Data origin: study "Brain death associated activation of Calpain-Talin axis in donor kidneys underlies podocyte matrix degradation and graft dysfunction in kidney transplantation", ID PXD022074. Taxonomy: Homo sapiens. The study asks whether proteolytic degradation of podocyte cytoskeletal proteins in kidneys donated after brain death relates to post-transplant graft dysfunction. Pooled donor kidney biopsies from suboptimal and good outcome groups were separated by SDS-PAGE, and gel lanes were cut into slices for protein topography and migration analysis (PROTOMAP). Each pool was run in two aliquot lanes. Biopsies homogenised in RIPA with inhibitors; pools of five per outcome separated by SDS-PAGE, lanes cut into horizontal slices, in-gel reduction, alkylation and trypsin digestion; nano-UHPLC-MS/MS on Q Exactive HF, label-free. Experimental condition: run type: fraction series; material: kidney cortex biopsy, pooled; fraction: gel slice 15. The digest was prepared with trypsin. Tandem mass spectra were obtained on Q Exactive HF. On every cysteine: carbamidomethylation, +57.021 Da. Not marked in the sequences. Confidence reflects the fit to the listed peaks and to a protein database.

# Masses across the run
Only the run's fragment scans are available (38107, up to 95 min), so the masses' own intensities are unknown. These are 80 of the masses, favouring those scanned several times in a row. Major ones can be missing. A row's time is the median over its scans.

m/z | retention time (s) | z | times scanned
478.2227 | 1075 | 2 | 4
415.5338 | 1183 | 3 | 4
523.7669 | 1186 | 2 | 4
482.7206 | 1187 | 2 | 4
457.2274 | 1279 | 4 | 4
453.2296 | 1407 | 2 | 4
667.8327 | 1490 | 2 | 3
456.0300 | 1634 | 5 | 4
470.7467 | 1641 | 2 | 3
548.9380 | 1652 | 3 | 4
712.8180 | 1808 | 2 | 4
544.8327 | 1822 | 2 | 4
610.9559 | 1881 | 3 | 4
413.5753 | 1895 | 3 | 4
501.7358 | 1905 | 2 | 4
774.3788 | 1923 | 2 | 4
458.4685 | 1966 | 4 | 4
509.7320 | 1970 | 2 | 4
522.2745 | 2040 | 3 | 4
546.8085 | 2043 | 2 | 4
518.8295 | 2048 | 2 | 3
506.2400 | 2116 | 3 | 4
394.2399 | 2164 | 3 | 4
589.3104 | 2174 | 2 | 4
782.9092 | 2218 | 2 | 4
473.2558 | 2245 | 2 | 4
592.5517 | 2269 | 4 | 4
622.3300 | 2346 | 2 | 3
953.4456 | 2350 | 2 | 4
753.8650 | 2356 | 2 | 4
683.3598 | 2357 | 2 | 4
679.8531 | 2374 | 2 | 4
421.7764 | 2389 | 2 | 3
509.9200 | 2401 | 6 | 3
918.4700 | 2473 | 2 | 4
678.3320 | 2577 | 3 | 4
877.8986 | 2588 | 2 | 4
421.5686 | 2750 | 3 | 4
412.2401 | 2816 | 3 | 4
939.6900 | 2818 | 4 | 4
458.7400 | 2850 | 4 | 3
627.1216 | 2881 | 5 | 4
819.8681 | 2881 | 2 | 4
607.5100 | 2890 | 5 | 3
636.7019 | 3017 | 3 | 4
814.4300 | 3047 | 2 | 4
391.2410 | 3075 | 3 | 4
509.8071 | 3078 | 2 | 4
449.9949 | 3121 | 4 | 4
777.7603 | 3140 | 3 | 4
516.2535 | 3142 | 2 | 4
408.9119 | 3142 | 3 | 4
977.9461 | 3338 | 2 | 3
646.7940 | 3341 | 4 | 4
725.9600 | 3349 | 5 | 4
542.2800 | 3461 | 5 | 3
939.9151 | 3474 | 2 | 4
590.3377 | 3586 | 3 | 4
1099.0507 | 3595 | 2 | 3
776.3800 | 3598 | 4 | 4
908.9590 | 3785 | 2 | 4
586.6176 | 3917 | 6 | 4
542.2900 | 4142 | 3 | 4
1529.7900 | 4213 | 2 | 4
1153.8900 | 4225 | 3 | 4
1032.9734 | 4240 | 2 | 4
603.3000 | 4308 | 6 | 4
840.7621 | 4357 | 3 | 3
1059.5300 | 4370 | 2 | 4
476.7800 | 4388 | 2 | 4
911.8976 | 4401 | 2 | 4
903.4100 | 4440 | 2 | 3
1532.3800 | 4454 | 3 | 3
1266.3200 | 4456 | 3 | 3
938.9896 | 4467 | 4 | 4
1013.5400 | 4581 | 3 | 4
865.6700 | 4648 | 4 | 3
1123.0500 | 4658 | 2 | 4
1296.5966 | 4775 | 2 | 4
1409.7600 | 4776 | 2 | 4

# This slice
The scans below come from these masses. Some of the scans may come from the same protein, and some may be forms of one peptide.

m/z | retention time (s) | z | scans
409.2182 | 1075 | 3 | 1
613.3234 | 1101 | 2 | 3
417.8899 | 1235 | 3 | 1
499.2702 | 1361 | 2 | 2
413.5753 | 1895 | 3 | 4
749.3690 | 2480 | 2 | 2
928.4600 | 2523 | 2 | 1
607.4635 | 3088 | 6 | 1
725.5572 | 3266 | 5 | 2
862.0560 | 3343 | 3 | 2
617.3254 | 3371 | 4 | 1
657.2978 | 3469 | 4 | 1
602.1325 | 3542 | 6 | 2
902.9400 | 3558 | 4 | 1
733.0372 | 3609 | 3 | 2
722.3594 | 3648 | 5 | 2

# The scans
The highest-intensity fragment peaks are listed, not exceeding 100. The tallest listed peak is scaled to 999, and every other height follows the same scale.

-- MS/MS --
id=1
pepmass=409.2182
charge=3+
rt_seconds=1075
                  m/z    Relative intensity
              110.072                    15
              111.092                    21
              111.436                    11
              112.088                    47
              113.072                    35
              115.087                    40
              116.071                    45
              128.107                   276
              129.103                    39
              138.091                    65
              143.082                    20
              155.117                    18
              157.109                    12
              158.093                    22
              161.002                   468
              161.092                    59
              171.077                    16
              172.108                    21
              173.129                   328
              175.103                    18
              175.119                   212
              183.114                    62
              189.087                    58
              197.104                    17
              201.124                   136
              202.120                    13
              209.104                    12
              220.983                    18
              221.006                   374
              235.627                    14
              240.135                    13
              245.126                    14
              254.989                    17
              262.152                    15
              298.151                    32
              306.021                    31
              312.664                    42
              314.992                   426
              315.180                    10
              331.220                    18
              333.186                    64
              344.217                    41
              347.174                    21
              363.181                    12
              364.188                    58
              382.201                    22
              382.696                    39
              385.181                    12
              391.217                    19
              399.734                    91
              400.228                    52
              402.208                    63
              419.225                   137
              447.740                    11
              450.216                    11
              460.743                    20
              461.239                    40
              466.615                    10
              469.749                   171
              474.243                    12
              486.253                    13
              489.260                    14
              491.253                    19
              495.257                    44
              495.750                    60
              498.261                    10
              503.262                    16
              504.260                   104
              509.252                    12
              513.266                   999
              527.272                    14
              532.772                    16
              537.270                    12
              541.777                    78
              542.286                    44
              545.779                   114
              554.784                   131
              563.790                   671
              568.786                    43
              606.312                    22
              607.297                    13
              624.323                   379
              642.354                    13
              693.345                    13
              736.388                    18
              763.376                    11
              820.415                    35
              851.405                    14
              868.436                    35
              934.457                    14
Putative peptide: VTSTGRPGHASR, very strong, 99%
Fragment matches:
y10²⁺: 513.266
y11²⁺: 563.790
y6: 624.323
a2: 173.129
y1: 175.119
y9²⁺: 469.749
y8²⁺: 419.225
b2: 201.124
y11-H2O²⁺: 554.784
y10-H2O²⁺: 504.260
y3: 333.186
int. STGR: 402.208
b2-H2O: 183.114
int. TS-CO: 161.092
int. TS: 189.087
imm. R-NH3: 112.088
y6²⁺: 312.664
y9-NH3²⁺: 461.239
y8-NH3: 820.415
y1-NH3: 158.093
y6-H2O: 606.312
y7-NH3²⁺: 382.201
y9-H2O²⁺: 460.743
int. TS-H2O: 171.077
y2: 262.152
imm. H: 110.072
y5: 527.272
y2-NH3: 245.126
y4²⁺: 235.627
y6-NH3: 607.297
int. HA: 209.104
y1-H2O: 157.109
b10-NH3²⁺: 474.243
y3-H2O: 315.180

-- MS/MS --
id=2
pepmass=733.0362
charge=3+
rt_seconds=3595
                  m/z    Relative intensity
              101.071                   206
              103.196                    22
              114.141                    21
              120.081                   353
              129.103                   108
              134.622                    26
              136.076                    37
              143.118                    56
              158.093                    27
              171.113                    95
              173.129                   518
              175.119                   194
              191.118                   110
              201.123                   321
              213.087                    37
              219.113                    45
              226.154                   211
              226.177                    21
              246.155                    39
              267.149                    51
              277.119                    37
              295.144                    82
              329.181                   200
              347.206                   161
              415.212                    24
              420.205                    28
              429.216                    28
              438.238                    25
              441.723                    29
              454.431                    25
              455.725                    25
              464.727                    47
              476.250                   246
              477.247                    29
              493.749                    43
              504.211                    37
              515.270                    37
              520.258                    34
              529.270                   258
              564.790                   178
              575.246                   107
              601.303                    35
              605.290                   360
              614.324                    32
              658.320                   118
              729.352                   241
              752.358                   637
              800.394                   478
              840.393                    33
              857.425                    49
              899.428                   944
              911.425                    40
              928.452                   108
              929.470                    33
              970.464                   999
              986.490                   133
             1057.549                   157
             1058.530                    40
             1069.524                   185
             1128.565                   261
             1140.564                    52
Putative peptide: TVQPKPDYGAAVAFFEETAR, very strong, 99%
Fragment matches:
y8: 970.464
y7: 899.428
y6: 752.358
a2: 173.129
y5: 605.290
imm. F: 120.081
b2: 201.123
b11: 1128.565
b10²⁺: 529.270
y4: 476.250
int. PK: 226.154
imm. Q: 101.071
b3: 329.181
y1: 175.119
y9: 1069.524
b11²⁺: 564.790
y3: 347.206
b10: 1057.549
b9: 986.490
int. PKPDYG: 658.320
int. AF-CO: 191.118
int. PDYGAA: 575.246
int. AV: 171.113
int. FF: 295.144
int. AV-CO: 143.118
y10: 1140.564
int. FF-CO: 267.149
int. AF: 219.113
b9²⁺: 493.749
y2: 246.155
int. FE: 277.119
int. PDYGA: 504.211
imm. Y: 136.076
int. PD: 213.087
int. PKPDY: 601.303
b10-H2O²⁺: 520.258
b8: 929.470
b12²⁺: 614.324
y1-NH3: 158.093
int. PKPD: 438.238

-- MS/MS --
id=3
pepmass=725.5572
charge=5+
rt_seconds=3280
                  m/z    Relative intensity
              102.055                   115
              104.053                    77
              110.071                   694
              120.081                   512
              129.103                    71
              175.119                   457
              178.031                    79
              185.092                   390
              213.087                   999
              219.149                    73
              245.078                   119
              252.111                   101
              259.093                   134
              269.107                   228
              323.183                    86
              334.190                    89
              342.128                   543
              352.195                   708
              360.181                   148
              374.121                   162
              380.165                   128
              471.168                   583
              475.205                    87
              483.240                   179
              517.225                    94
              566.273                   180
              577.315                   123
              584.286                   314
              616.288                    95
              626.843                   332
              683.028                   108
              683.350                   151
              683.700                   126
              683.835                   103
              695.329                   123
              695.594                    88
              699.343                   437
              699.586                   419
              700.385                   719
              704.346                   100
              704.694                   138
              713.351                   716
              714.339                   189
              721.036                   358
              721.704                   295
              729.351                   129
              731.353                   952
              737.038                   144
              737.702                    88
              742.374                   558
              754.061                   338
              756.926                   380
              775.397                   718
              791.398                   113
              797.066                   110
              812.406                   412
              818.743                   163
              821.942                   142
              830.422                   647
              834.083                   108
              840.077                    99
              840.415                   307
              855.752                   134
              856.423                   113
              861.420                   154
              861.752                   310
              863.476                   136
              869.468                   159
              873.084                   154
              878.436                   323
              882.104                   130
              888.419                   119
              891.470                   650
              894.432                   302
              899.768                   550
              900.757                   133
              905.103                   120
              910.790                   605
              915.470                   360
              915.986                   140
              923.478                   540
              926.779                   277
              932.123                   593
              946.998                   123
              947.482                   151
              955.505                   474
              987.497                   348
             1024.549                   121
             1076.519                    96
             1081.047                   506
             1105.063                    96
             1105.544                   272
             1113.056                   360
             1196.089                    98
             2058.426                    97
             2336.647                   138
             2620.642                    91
Putative peptide: TIHMTFVPDEEVGGHQGM(+15.99)ELFVQRPEFHALR, very strong, 99%
Fragment matches:
int. PD: 213.087
b6: 731.353
y11²⁺: 700.385
y20³⁺: 775.397
b6-H2O: 713.351
b3: 352.195
imm. H: 110.071
b7: 830.422
y24³⁺: 932.123
y19³⁺: 742.374
y23³⁺: 899.768
int. PDE: 342.128
y15²⁺: 923.478
imm. F: 120.081
y16-CH4SO²⁺: 955.505
y1: 175.119
b7-H2O: 812.406
int. PD-CO: 185.092
y12²⁺: 756.926
y19²⁺: 1113.056
y16²⁺: 987.497
y10²⁺: 626.843
b5: 584.286
y22³⁺ M+1: 861.752
int. HM: 269.107
b5-H2O: 566.273
b4: 483.240
int. DEE: 374.121
y7: 869.468
y22³⁺: 861.420
int. EE: 259.093
int. MTF: 380.165
y9²⁺: 577.315
int. DE: 245.078
imm. E: 102.055
int. GGH: 252.111
int. HMTF: 517.225
b3-H2O: 334.190
imm. M: 104.053

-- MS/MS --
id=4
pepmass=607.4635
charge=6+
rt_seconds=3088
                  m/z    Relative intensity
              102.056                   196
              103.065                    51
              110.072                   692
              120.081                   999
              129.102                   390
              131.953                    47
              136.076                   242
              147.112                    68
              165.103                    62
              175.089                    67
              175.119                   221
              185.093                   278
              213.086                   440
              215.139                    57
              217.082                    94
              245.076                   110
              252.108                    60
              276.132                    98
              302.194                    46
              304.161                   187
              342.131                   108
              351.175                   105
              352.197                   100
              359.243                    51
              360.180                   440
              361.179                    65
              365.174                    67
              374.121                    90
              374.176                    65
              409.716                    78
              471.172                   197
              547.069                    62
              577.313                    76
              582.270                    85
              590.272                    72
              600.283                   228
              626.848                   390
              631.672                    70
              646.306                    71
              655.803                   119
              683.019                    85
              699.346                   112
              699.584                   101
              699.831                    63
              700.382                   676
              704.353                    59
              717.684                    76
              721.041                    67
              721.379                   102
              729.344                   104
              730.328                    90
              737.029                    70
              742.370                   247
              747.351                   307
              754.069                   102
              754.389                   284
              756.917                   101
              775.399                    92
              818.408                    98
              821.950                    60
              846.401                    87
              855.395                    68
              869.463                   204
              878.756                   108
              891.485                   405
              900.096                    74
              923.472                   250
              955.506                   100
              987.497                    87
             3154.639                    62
Relative to scan 3, this peptide measures about 15.99 Da heavier. The peaks in common include that scan's y9²⁺, y10²⁺, y11²⁺, y12²⁺, y15²⁺, y16²⁺, y19³⁺ and y20³⁺. Moved by the same mass: scan 3's b5 to 600.283, b6 to 747.351, b7 to 846.401.
Putative peptide: TIHM(+15.99)TFVPDEEVGGHQGM(+15.99)ELFVQRPEFHALR, very strong, 99%
Fragment matches:
imm. F: 120.081
imm. H: 110.072
y11²⁺: 700.382
int. PD: 213.086
y10²⁺: 626.848
b6: 747.351
y6-H2O: 754.389
int. PD-CO: 185.093
y15²⁺: 923.472
y19³⁺: 742.370
b5: 600.283
y1: 175.119
y7: 869.463
int. PDEE: 471.172
imm. E: 102.056
int. DE: 245.076
int. PDE: 342.131
int. VGGH: 351.175
b6-H2O: 729.344
y12²⁺: 756.917
y16-CH4SO²⁺: 955.506
b3: 352.197
y21³⁺: 818.408
int. DE-CO: 217.082
y20³⁺: 775.399
int. DEE: 374.121
b7: 846.401
y16²⁺: 987.497
b5-H2O: 582.270
y9²⁺: 577.313
b6-H2O²⁺: 365.174
b6²⁺: 374.176
int. GGH: 252.108
y17³⁺: 704.353
b2: 215.139
y3: 359.243

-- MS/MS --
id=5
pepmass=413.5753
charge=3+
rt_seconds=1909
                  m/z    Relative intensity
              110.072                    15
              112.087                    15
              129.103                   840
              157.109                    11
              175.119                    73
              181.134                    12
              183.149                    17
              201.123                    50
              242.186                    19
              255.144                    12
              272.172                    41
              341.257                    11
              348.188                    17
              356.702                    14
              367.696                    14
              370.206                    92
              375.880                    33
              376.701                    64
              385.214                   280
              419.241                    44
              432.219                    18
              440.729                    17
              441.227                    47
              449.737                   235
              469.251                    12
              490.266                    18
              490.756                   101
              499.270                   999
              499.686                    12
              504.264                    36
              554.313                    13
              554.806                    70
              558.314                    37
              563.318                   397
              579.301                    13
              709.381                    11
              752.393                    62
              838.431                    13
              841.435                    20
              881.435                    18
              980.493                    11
Putative peptide: LKVEGHRFPR, very strong, 99%
Fragment matches:
y8²⁺: 499.270
y9²⁺: 563.318
y6²⁺: 385.214
y7²⁺: 449.737
y8-NH3²⁺: 490.756
y1: 175.119
y9-NH3²⁺: 554.806
y6-NH3²⁺: 376.701
y6-NH3: 752.393
y7-NH3²⁺: 441.227
y3: 419.241
y2: 272.172
y4-NH3: 558.314
y9³⁺: 375.880
b2: 242.186
y7-NH3: 881.435
y8-H2O²⁺: 490.266
y5-NH3²⁺: 348.188
y7-H2O²⁺: 440.729
imm. H: 110.072
imm. R-NH3: 112.087
y5²⁺: 356.702
y9-H2O²⁺: 554.313
y2-NH3: 255.144
b3: 341.257
y1-H2O: 157.109

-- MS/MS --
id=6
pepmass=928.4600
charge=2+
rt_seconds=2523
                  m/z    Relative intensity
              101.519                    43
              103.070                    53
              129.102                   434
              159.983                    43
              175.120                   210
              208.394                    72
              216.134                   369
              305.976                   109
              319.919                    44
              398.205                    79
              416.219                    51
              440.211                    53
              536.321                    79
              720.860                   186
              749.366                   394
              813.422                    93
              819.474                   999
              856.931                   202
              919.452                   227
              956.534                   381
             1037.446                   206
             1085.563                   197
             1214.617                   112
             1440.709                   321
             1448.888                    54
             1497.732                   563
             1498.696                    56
Putative peptide: (+42.01)-TSKGPEEEHPSVTLFR, very strong, 99%
Fragment matches:
y7: 819.474
y13: 1497.732
y13²⁺: 749.366
y8: 956.534
int. SK: 216.134
y12: 1440.709
precursor-H2O²⁺: 919.452
y1: 175.120
b9: 1037.446
y15²⁺: 856.931
y9: 1085.563
y12²⁺: 720.860
y10: 1214.617
y14²⁺: 813.422
y4: 536.321
b4-H2O: 398.205
b4: 416.219

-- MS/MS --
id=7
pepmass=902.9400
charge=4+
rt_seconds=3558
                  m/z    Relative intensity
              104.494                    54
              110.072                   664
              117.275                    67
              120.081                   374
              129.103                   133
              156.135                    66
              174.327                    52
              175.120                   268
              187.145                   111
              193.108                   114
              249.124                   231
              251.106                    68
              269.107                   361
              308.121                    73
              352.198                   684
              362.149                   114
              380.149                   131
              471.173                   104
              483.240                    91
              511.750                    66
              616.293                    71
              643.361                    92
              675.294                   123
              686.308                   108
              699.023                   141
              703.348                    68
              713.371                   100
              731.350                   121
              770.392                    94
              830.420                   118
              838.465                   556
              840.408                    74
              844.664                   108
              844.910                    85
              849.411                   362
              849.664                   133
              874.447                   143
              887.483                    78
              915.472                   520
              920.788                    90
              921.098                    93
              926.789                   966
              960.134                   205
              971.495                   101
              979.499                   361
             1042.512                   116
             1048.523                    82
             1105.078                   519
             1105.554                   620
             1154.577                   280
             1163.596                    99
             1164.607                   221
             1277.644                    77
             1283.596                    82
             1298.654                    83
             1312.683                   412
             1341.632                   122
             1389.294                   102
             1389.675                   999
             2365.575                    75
Putative peptide: TIHMTFVPDEEVGGHQGMELFVQRPEFHALR selected as M+1, moderate, 70% or TIHMTFVPDEEVGGHQ(+0.98)GMELFVQRPEFHALR, very weak, 10%
Either deamidation, or the instrument picked a heavier isotope.
Fragment matches (top candidate):
y24²⁺: 1389.675
y24³⁺: 926.789
b3: 352.198
imm. H: 110.072
y15²⁺: 915.472
y19²⁺: 1105.078
imm. F: 120.081
int. HM: 269.107
y16²⁺: 979.499
y20²⁺: 1154.577
y1: 175.120
int. TF: 249.124
y17³⁺: 699.023
b6: 731.350
b7: 830.420
b9: 1042.512
a2: 187.145
int. PDEE: 471.173
y5: 643.361
b4: 483.240
b23-NH3²⁺: 1283.596

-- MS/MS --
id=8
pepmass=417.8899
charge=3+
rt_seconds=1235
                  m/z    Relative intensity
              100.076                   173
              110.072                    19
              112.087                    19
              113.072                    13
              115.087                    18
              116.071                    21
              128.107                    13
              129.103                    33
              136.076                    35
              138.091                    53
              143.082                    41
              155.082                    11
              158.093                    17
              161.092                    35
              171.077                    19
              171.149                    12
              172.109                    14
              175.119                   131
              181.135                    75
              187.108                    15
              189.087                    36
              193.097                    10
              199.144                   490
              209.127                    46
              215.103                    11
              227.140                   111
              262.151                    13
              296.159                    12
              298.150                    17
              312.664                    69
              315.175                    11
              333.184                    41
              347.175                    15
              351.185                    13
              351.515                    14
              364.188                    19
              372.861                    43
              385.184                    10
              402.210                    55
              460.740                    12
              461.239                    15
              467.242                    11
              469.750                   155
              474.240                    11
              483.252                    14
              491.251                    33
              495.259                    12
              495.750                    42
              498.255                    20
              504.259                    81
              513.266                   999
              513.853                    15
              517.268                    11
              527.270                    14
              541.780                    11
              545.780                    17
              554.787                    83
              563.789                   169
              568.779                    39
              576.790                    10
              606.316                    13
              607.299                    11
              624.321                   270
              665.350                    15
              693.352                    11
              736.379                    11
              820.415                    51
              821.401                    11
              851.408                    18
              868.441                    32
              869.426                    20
Compared with scan 1, this peptide measures about 26.02 Da heavier. Shared peaks include that scan's y1, y2, y5, y6, y6²⁺, y9²⁺, y10²⁺ and y11²⁺. Shifted by that mass: scan 1's b2 to 227.140.
Putative peptide: (+26.02)-VTSTGRPGHASR, strong, 90%
Fragment matches:
y10²⁺: 513.266
a2: 199.144
y6: 624.321
y11²⁺: 563.789
y9²⁺: 469.750
y1: 175.119
b2: 227.140
y11-H2O²⁺: 554.787
y10-H2O²⁺: 504.259
y6²⁺: 312.664
int. STGR: 402.210
y8-NH3: 820.415
b2-H2O: 209.127
int. TS: 189.087
int. TS-CO: 161.092
imm. H: 110.072
imm. R-NH3: 112.087
int. TS-H2O: 171.077
y1-NH3: 158.093
y9-NH3²⁺: 461.239
y5: 527.270
y2: 262.151
y6-H2O: 606.316
y9-H2O²⁺: 460.740
b3-H2O: 296.159
y3-H2O: 315.175
int. PG: 155.082
y6-NH3: 607.299

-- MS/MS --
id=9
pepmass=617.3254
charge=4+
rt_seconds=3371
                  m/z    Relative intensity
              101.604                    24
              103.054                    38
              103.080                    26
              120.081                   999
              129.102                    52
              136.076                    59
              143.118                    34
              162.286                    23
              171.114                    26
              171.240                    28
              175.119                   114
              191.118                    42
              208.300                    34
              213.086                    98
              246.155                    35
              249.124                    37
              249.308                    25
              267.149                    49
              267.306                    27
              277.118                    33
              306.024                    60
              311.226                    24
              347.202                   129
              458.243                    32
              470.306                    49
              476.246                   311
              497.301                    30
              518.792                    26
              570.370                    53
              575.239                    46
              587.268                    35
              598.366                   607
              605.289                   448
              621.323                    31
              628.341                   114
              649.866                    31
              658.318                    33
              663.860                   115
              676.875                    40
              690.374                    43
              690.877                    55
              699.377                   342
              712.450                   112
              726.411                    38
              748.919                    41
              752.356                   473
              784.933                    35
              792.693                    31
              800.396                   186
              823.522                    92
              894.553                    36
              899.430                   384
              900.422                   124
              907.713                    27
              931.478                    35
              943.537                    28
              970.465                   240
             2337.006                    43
Against scan 2, the neutral mass is about 269.19 Da heavier. The peaks in common include scan 2's y1, y2, y3, y4, y5, y6, y7 and y8. Moved by the same mass, divided by the ion's charge: scan 2's b2 to 470.306 (b4 here), b3 to 598.366 (b5 here), b9²⁺ to 628.341 (b11²⁺ here), b10²⁺ to 663.860 (b12²⁺ here), b11²⁺ to 699.377 (b13²⁺ here).
Putative peptide: IRTVQPKPDYGAAVAFFEETAR, very strong, 99%
Fragment matches:
imm. F: 120.081
b5: 598.366
y6: 752.356
y5: 605.289
y7: 899.430
b13²⁺: 699.377
y4: 476.246
y8: 970.465
y3: 347.202
b12²⁺: 663.860
y1: 175.119
b11²⁺: 628.341
int. PD: 213.086
b7: 823.522
imm. Y: 136.076
b13-H2O²⁺ M+1: 690.877
a5: 570.370
b4: 470.306
b13-H2O²⁺: 690.374
b14²⁺: 748.919
int. FE-CO: 249.124
y2: 246.155
y5-H2O: 587.268
int. AV-CO: 143.118
int. FE: 277.118
int. PKPDYG: 658.318
int. AV: 171.114

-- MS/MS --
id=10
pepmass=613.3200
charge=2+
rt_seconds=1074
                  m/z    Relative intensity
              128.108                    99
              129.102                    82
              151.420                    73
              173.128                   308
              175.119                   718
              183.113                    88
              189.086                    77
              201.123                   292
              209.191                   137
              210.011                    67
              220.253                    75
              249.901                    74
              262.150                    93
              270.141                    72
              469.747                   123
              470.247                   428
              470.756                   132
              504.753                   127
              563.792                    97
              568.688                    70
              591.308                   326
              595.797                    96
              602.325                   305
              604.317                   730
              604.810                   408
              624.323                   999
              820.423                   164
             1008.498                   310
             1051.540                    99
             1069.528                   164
Same neutral mass as scan 1, in a different charge state and at about the same time. The peaks in common include scan 1's b2, y1, y2, y6, y9²⁺ and y11²⁺.
Putative peptide: VTSTGRPGHASR, strong, 90%
Fragment matches:
y6: 624.323
precursor-H2O²⁺: 604.317
y1: 175.119
y4: 470.247
precursor-NH3²⁺: 604.810
y10-NH3: 1008.498
a2: 173.128
b6: 602.325
b2: 201.123
y8-NH3: 820.423
y10-NH3²⁺: 504.753
y9²⁺: 469.747
b11: 1051.540
y11²⁺: 563.792
y2: 262.150
b2-H2O: 183.113
int. TS: 189.086
b3-H2O: 270.141

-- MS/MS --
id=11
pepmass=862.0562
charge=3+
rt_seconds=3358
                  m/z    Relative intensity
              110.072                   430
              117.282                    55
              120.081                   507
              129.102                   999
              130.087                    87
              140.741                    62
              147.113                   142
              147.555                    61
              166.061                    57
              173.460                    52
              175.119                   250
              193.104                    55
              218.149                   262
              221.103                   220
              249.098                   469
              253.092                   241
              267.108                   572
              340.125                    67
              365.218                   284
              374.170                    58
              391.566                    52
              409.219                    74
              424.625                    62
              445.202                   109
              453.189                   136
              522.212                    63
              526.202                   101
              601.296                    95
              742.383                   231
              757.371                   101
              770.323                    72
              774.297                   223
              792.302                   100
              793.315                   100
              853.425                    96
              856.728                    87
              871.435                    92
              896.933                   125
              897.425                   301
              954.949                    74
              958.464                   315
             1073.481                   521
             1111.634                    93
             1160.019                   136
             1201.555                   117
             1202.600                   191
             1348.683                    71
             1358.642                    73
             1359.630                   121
Putative peptide: EHWSHDPFEAFKDSEGYIYAR, very strong, 99%
Fragment matches:
b2: 267.108
y9: 1073.481
imm. F: 120.081
b2-H2O: 249.098
imm. H: 110.072
y8: 958.464
y1: 175.119
int. HD: 253.092
y6: 742.383
b6-H2O: 774.297
b3: 453.189
y15²⁺: 896.933
int. WSHD: 526.202
b6: 792.302
y7-H2O: 853.425
y10²⁺: 601.296
y7: 871.435
y3: 409.219
int. SHD: 340.125
b4-H2O: 522.212
int. PFE: 374.170

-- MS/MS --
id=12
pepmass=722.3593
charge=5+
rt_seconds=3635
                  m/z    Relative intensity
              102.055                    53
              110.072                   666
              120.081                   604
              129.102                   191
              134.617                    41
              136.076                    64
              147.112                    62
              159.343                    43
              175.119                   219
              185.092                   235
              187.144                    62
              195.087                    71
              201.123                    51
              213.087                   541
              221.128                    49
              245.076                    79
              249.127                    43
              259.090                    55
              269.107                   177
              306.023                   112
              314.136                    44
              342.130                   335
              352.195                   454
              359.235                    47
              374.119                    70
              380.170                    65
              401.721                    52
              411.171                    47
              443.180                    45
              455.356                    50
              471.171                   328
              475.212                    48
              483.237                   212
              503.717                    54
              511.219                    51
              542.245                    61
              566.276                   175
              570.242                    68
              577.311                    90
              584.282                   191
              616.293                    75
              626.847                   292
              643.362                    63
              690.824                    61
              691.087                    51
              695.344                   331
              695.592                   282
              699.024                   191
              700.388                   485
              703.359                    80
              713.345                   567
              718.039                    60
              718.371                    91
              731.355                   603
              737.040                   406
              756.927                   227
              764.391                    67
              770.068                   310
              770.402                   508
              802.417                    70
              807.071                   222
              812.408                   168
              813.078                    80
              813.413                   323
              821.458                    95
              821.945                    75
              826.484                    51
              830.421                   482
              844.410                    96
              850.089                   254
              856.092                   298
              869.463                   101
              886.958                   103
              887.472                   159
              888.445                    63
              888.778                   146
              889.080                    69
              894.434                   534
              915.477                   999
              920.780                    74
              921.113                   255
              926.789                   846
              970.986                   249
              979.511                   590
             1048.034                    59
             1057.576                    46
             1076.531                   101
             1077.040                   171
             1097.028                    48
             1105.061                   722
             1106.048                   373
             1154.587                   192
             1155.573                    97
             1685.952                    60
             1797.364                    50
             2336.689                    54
Relative to scan 3, the neutral mass is about 15.99 Da lighter. Shared peaks include that scan's b6, b7, y1, y7, y9²⁺, y10²⁺, y11²⁺ and y12²⁺. Moved by the same mass, divided by the ion's charge: that scan's y15²⁺ to 915.477, y16²⁺ to 979.511, y19²⁺ to 1105.061, y19³⁺ to 737.040, y20³⁺ to 770.068.
Putative peptide: TIHMTFVPDEEVGGHQGMELFVQRPEFHALR, very strong, 99%
Fragment matches:
y15²⁺: 915.477
y24³⁺: 926.789
y19²⁺: 1105.061
imm. H: 110.072
imm. F: 120.081
b6: 731.355
y16²⁺: 979.511
b6-H2O: 713.345
int. PD: 213.087
y23³⁺: 894.434
y20³⁺ M+1: 770.402
y11²⁺: 700.388
b7: 830.421
b3: 352.195
y19³⁺: 737.040
int. PDE: 342.130
int. PDEE: 471.171
y20³⁺: 770.068
y22³⁺: 856.092
y10²⁺: 626.847
y16-NH3²⁺: 970.986
int. PD-CO: 185.092
y12²⁺: 756.927
y1: 175.119
b4: 483.237
y20²⁺: 1154.587
b5: 584.282
y17³⁺: 699.024
int. HM: 269.107
b5-H2O: 566.276
y18²⁺ M+1: 1077.040
b7-H2O: 812.408
y14²⁺: 886.958
y7: 869.463
y18²⁺: 1076.531
y13²⁺: 821.458
y18³⁺ M+1: 718.371
y9²⁺: 577.311
y21³⁺: 813.078
a6: 703.359
int. DE: 245.076
int. GH: 195.087
int. DEE: 374.119
int. PDEEV: 570.242
int. GGHQ: 380.170
y5: 643.362
a2: 187.144
y18³⁺: 718.039
y17²⁺: 1048.034
int. EE: 259.090
imm. E: 102.055
y3: 359.235

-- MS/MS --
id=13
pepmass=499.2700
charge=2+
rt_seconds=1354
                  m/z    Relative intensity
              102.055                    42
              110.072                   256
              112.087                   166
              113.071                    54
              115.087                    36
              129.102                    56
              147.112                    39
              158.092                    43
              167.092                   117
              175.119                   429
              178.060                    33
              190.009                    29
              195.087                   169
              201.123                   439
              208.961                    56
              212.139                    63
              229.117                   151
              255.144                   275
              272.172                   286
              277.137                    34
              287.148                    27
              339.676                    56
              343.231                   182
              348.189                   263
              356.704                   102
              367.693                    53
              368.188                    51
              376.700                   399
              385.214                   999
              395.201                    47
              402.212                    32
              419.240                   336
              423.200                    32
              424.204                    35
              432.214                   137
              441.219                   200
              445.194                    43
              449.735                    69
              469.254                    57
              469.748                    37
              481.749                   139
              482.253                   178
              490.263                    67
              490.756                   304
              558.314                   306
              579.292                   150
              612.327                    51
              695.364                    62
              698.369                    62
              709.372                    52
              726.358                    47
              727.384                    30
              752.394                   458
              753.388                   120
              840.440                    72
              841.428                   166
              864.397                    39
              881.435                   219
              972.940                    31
Compared with scan 5, this peptide measures about 241.18 Da lighter. Recurring here: that scan's y1, y2, y3, y5²⁺, y6²⁺ and y7²⁺.
Putative peptide: VEGHRFPR, very strong, 99%
Fragment matches:
y6²⁺: 385.214
y6-NH3: 752.394
a2: 201.123
y1: 175.119
y6-NH3²⁺: 376.700
y3: 419.240
y4-NH3: 558.314
precursor-NH3²⁺: 490.756
y2: 272.172
y2-NH3: 255.144
y5-NH3²⁺: 348.189
imm. H: 110.072
y7-NH3: 881.435
y7-NH3²⁺: 441.219
int. GH: 195.087
imm. R-NH3: 112.087
b2: 229.117
int. GH-CO: 167.092
y5²⁺: 356.704
y7²⁺: 449.735
precursor-H2O²⁺: 490.263
a4: 395.201
y1-NH3: 158.092
imm. E: 102.055
y3-NH3: 402.212
b4: 423.200

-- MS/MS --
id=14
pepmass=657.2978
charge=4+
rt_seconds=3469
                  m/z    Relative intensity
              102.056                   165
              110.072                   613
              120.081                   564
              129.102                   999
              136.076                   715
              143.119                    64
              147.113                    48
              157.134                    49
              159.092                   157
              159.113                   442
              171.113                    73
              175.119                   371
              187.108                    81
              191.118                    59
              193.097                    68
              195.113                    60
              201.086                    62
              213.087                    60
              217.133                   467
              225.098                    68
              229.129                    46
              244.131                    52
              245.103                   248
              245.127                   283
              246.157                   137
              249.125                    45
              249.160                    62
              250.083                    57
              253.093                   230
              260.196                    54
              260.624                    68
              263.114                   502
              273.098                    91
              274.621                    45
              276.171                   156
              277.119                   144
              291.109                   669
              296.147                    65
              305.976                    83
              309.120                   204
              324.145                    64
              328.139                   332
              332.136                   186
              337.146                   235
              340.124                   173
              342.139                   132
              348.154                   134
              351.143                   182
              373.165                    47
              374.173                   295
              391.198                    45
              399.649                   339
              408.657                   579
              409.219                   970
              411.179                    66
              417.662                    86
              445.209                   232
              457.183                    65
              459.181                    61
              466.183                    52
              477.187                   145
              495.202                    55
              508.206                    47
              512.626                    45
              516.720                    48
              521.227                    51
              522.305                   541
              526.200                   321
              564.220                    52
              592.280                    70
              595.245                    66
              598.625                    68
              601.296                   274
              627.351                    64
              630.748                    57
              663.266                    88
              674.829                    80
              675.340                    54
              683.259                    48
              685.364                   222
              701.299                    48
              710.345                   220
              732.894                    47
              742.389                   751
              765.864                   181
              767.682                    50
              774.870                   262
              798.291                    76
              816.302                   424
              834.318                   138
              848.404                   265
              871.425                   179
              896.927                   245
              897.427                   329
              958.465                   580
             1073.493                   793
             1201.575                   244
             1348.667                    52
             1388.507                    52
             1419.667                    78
Compared with scan 11, the neutral mass is about 42.02 Da heavier. The peaks in common include that scan's y1, y3, y6, y7, y8, y9, y10²⁺ and y15²⁺. Shifted by that mass: that scan's b2 to 309.120, b3 to 495.202, b6 to 834.318.
Putative peptide: (+42.01)-EHWSHDPFEAFKDSEGYIYAR, strong, 85%
Fragment matches:
y3: 409.219
y9: 1073.493
y6: 742.389
imm. Y: 136.076
b2-H2O: 291.109
imm. H: 110.072
y8: 958.465
b6-H2O²⁺: 408.657
imm. F: 120.081
y4: 522.305
int. PF-CO: 217.133
b6-H2O: 816.302
y1: 175.119
y15²⁺ M+1: 897.427
int. WSHD: 526.200
int. PFE: 374.173
int. PF: 245.127
y10²⁺: 601.296
y14²⁺: 848.404
y13²⁺: 774.870
y15²⁺: 896.927
y10: 1201.575
int. PFEA: 445.209
int. HD: 253.093
y5: 685.364
y12²⁺: 710.345
b2: 309.120
b5-H2O²⁺: 351.143
y13-H2O²⁺: 765.864
y7: 871.425
int. SHD: 340.124
imm. E: 102.056
imm. W: 159.092
int. FK: 276.171
b3-H2O: 477.187
int. FE: 277.119
b6: 834.318
y2: 246.157
int. FEA: 348.154
b6²⁺: 417.662
y11²⁺: 674.829
y12: 1419.667
y10-H2O²⁺: 592.280
int. SH: 225.098
int. HWS: 411.179
b9-H2O²⁺: 595.245
b7-H2O²⁺: 457.183
int. HW: 324.145
int. EA: 201.086
int. DP: 213.087
b10-H2O²⁺: 630.748
b3: 495.202
y11: 1348.667
b7²⁺: 466.183
int. KD: 244.131
b4-H2O: 564.220
y2-NH3: 229.129
int. FE-CO: 249.125
int. FKD: 391.198

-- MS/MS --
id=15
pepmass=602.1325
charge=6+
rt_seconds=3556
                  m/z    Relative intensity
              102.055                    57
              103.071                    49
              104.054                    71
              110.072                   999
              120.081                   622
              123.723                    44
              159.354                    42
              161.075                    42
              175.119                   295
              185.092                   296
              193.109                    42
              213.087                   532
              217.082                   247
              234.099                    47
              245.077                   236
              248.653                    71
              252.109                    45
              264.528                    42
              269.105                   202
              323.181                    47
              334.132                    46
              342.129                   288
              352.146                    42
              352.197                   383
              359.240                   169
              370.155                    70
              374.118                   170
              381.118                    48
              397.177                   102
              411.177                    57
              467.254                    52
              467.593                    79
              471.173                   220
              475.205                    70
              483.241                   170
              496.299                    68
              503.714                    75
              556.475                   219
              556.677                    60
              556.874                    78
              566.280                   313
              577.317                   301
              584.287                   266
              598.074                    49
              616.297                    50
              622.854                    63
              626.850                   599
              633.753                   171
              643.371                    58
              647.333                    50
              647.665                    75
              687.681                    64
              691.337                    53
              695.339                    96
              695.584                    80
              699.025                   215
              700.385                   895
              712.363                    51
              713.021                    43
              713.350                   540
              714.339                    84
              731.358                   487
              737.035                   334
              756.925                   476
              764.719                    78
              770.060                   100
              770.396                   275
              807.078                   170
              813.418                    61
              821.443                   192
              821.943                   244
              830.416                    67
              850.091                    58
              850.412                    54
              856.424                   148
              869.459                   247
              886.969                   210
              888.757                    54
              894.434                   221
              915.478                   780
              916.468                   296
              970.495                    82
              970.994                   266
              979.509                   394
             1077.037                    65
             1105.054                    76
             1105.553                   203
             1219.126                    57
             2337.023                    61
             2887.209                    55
Same neutral mass as scan 12, in a different charge state. Recurring here: scan 12's y14²⁺, y15²⁺, y16²⁺, y17³⁺, y19²⁺, y19³⁺, y20³⁺ and y23³⁺.
Putative peptide: TIHMTFVPDEEVGGHQGMELFVQRPEFHALR, very strong, 99%
Fragment matches:
imm. H: 110.072
y11²⁺: 700.385
y15²⁺: 915.478
imm. F: 120.081
y10²⁺: 626.850
b6-H2O: 713.350
int. PD: 213.087
b6: 731.358
y12²⁺: 756.925
y16²⁺: 979.509
b3: 352.197
y19³⁺: 737.035
b5-H2O: 566.280
y9²⁺: 577.317
int. PD-CO: 185.092
y1: 175.119
int. PDE: 342.129
b5: 584.287
y16-NH3²⁺: 970.994
int. DE-CO: 217.082
y7: 869.459
y13²⁺ M+1: 821.943
int. DE: 245.077
y23³⁺: 894.434
int. PDEE: 471.173
y17³⁺: 699.025
y14²⁺: 886.969
int. HM: 269.105
y13²⁺: 821.443
b4: 483.241
int. DEE: 374.118
y3: 359.240
y20³⁺: 770.060
y16-H2O²⁺: 970.495
y11³⁺ M+1: 467.593
y19²⁺: 1105.054
y4²⁺: 248.653
imm. M: 104.054
int. HMT: 370.155
y4: 496.299
b7: 830.416
y5: 643.371
y21²⁺: 1219.126
imm. E: 102.055
b12-H2O²⁺: 691.337
y11³⁺: 467.254
int. GGH: 252.109
int. HMT-H2O: 352.146

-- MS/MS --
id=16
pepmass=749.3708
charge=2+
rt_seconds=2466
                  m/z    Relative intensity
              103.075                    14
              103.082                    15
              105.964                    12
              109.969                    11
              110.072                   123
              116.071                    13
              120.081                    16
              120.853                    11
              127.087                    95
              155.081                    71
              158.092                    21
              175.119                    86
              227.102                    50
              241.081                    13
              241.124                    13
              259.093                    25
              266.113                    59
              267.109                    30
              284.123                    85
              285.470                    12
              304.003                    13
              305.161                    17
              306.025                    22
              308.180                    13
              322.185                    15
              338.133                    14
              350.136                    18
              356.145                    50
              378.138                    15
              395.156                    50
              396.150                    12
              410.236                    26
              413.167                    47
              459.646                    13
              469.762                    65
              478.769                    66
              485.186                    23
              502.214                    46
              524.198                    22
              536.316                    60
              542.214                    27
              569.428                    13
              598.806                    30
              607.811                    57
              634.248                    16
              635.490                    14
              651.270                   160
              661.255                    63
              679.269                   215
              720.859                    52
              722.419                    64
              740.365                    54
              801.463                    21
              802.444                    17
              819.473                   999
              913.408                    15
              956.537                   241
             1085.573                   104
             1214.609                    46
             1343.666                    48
Against scan 6, the neutral mass is about 358.18 Da lighter. Recurring here: that scan's y1, y4, y7, y8, y9, y10 and y12²⁺. Shifted by that mass: that scan's b9 to 679.269 (b6 here).
Putative peptide: GPEEEHPSVTLFR, very strong, 99%
Fragment matches:
y7: 819.473
y8: 956.537
b6: 679.269
a6: 651.270
imm. H: 110.072
y9: 1085.573
a2: 127.087
y1: 175.119
b3: 284.123
b2: 155.081
y8²⁺: 478.769
y8-H2O²⁺: 469.762
y6: 722.419
b6-H2O: 661.255
y4: 536.316
b3-H2O: 266.113
y10²⁺: 607.811
precursor-H2O²⁺: 740.365
y12²⁺: 720.859
b4-H2O: 395.156
int. PE: 227.102
int. PEE: 356.145
y11: 1343.666
b4: 413.167
y10: 1214.609
int. EH: 267.109
y10-H2O²⁺: 598.806
b5: 542.214
y7²⁺: 410.236
int. EE: 259.093
int. PEEE: 485.186
b5-H2O: 524.198
y7-H2O: 801.463
y1-NH3: 158.092
y2-NH3: 305.161
y7-NH3: 802.444
imm. F: 120.081
int. EEH-H2O: 378.138
y2: 322.185
int. PEE-H2O: 338.133
int. EE-H2O: 241.081
int. EEH: 396.150

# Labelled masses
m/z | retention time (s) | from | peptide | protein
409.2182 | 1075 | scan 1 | VTSTGRPGHASR | ACY1
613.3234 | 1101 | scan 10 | VTSTGRPGHASR | ACY1
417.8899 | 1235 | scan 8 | (+26.02)-VTSTGRPGHASR | ACY1
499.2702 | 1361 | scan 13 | VEGHRFPR | ACY1
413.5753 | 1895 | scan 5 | LKVEGHRFPR | ACY1
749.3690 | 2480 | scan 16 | GPEEEHPSVTLFR | ACY1
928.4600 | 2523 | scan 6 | (+42.01)-TSKGPEEEHPSVTLFR | ACY1
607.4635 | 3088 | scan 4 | TIHM(+15.99)TFVPDEEVGGHQGM(+15.99)ELFVQRPEFHALR | ACY1
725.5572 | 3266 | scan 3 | TIHMTFVPDEEVGGHQGM(+15.99)ELFVQRPEFHALR | ACY1
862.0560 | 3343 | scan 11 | EHWSHDPFEAFKDSEGYIYAR | ACY1
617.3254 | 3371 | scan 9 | IRTVQPKPDYGAAVAFFEETAR | ACY1
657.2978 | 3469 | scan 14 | (+42.01)-EHWSHDPFEAFKDSEGYIYAR | ACY1
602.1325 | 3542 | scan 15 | TIHMTFVPDEEVGGHQGMELFVQRPEFHALR | ACY1
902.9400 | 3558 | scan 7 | TIHMTFVPDEEVGGHQGMELFVQRPEFHALR selected as M+1 (uncertain) | ACY1
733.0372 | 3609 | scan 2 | TVQPKPDYGAAVAFFEETAR | ACY1
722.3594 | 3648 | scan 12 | TIHMTFVPDEEVGGHQGMELFVQRPEFHALR | ACY1

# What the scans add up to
- Scans 1, 2, 3, 4, 5, 6, 7, 8, 9, 10, 11, 12, 13, 14, 15 and 16: 9 peptides of Aminoacylase-1 (ACY1, Q03154). These scans cover residues 2-17, 22-43, 89-109, 128-168 and 198-209 of its 408 residues.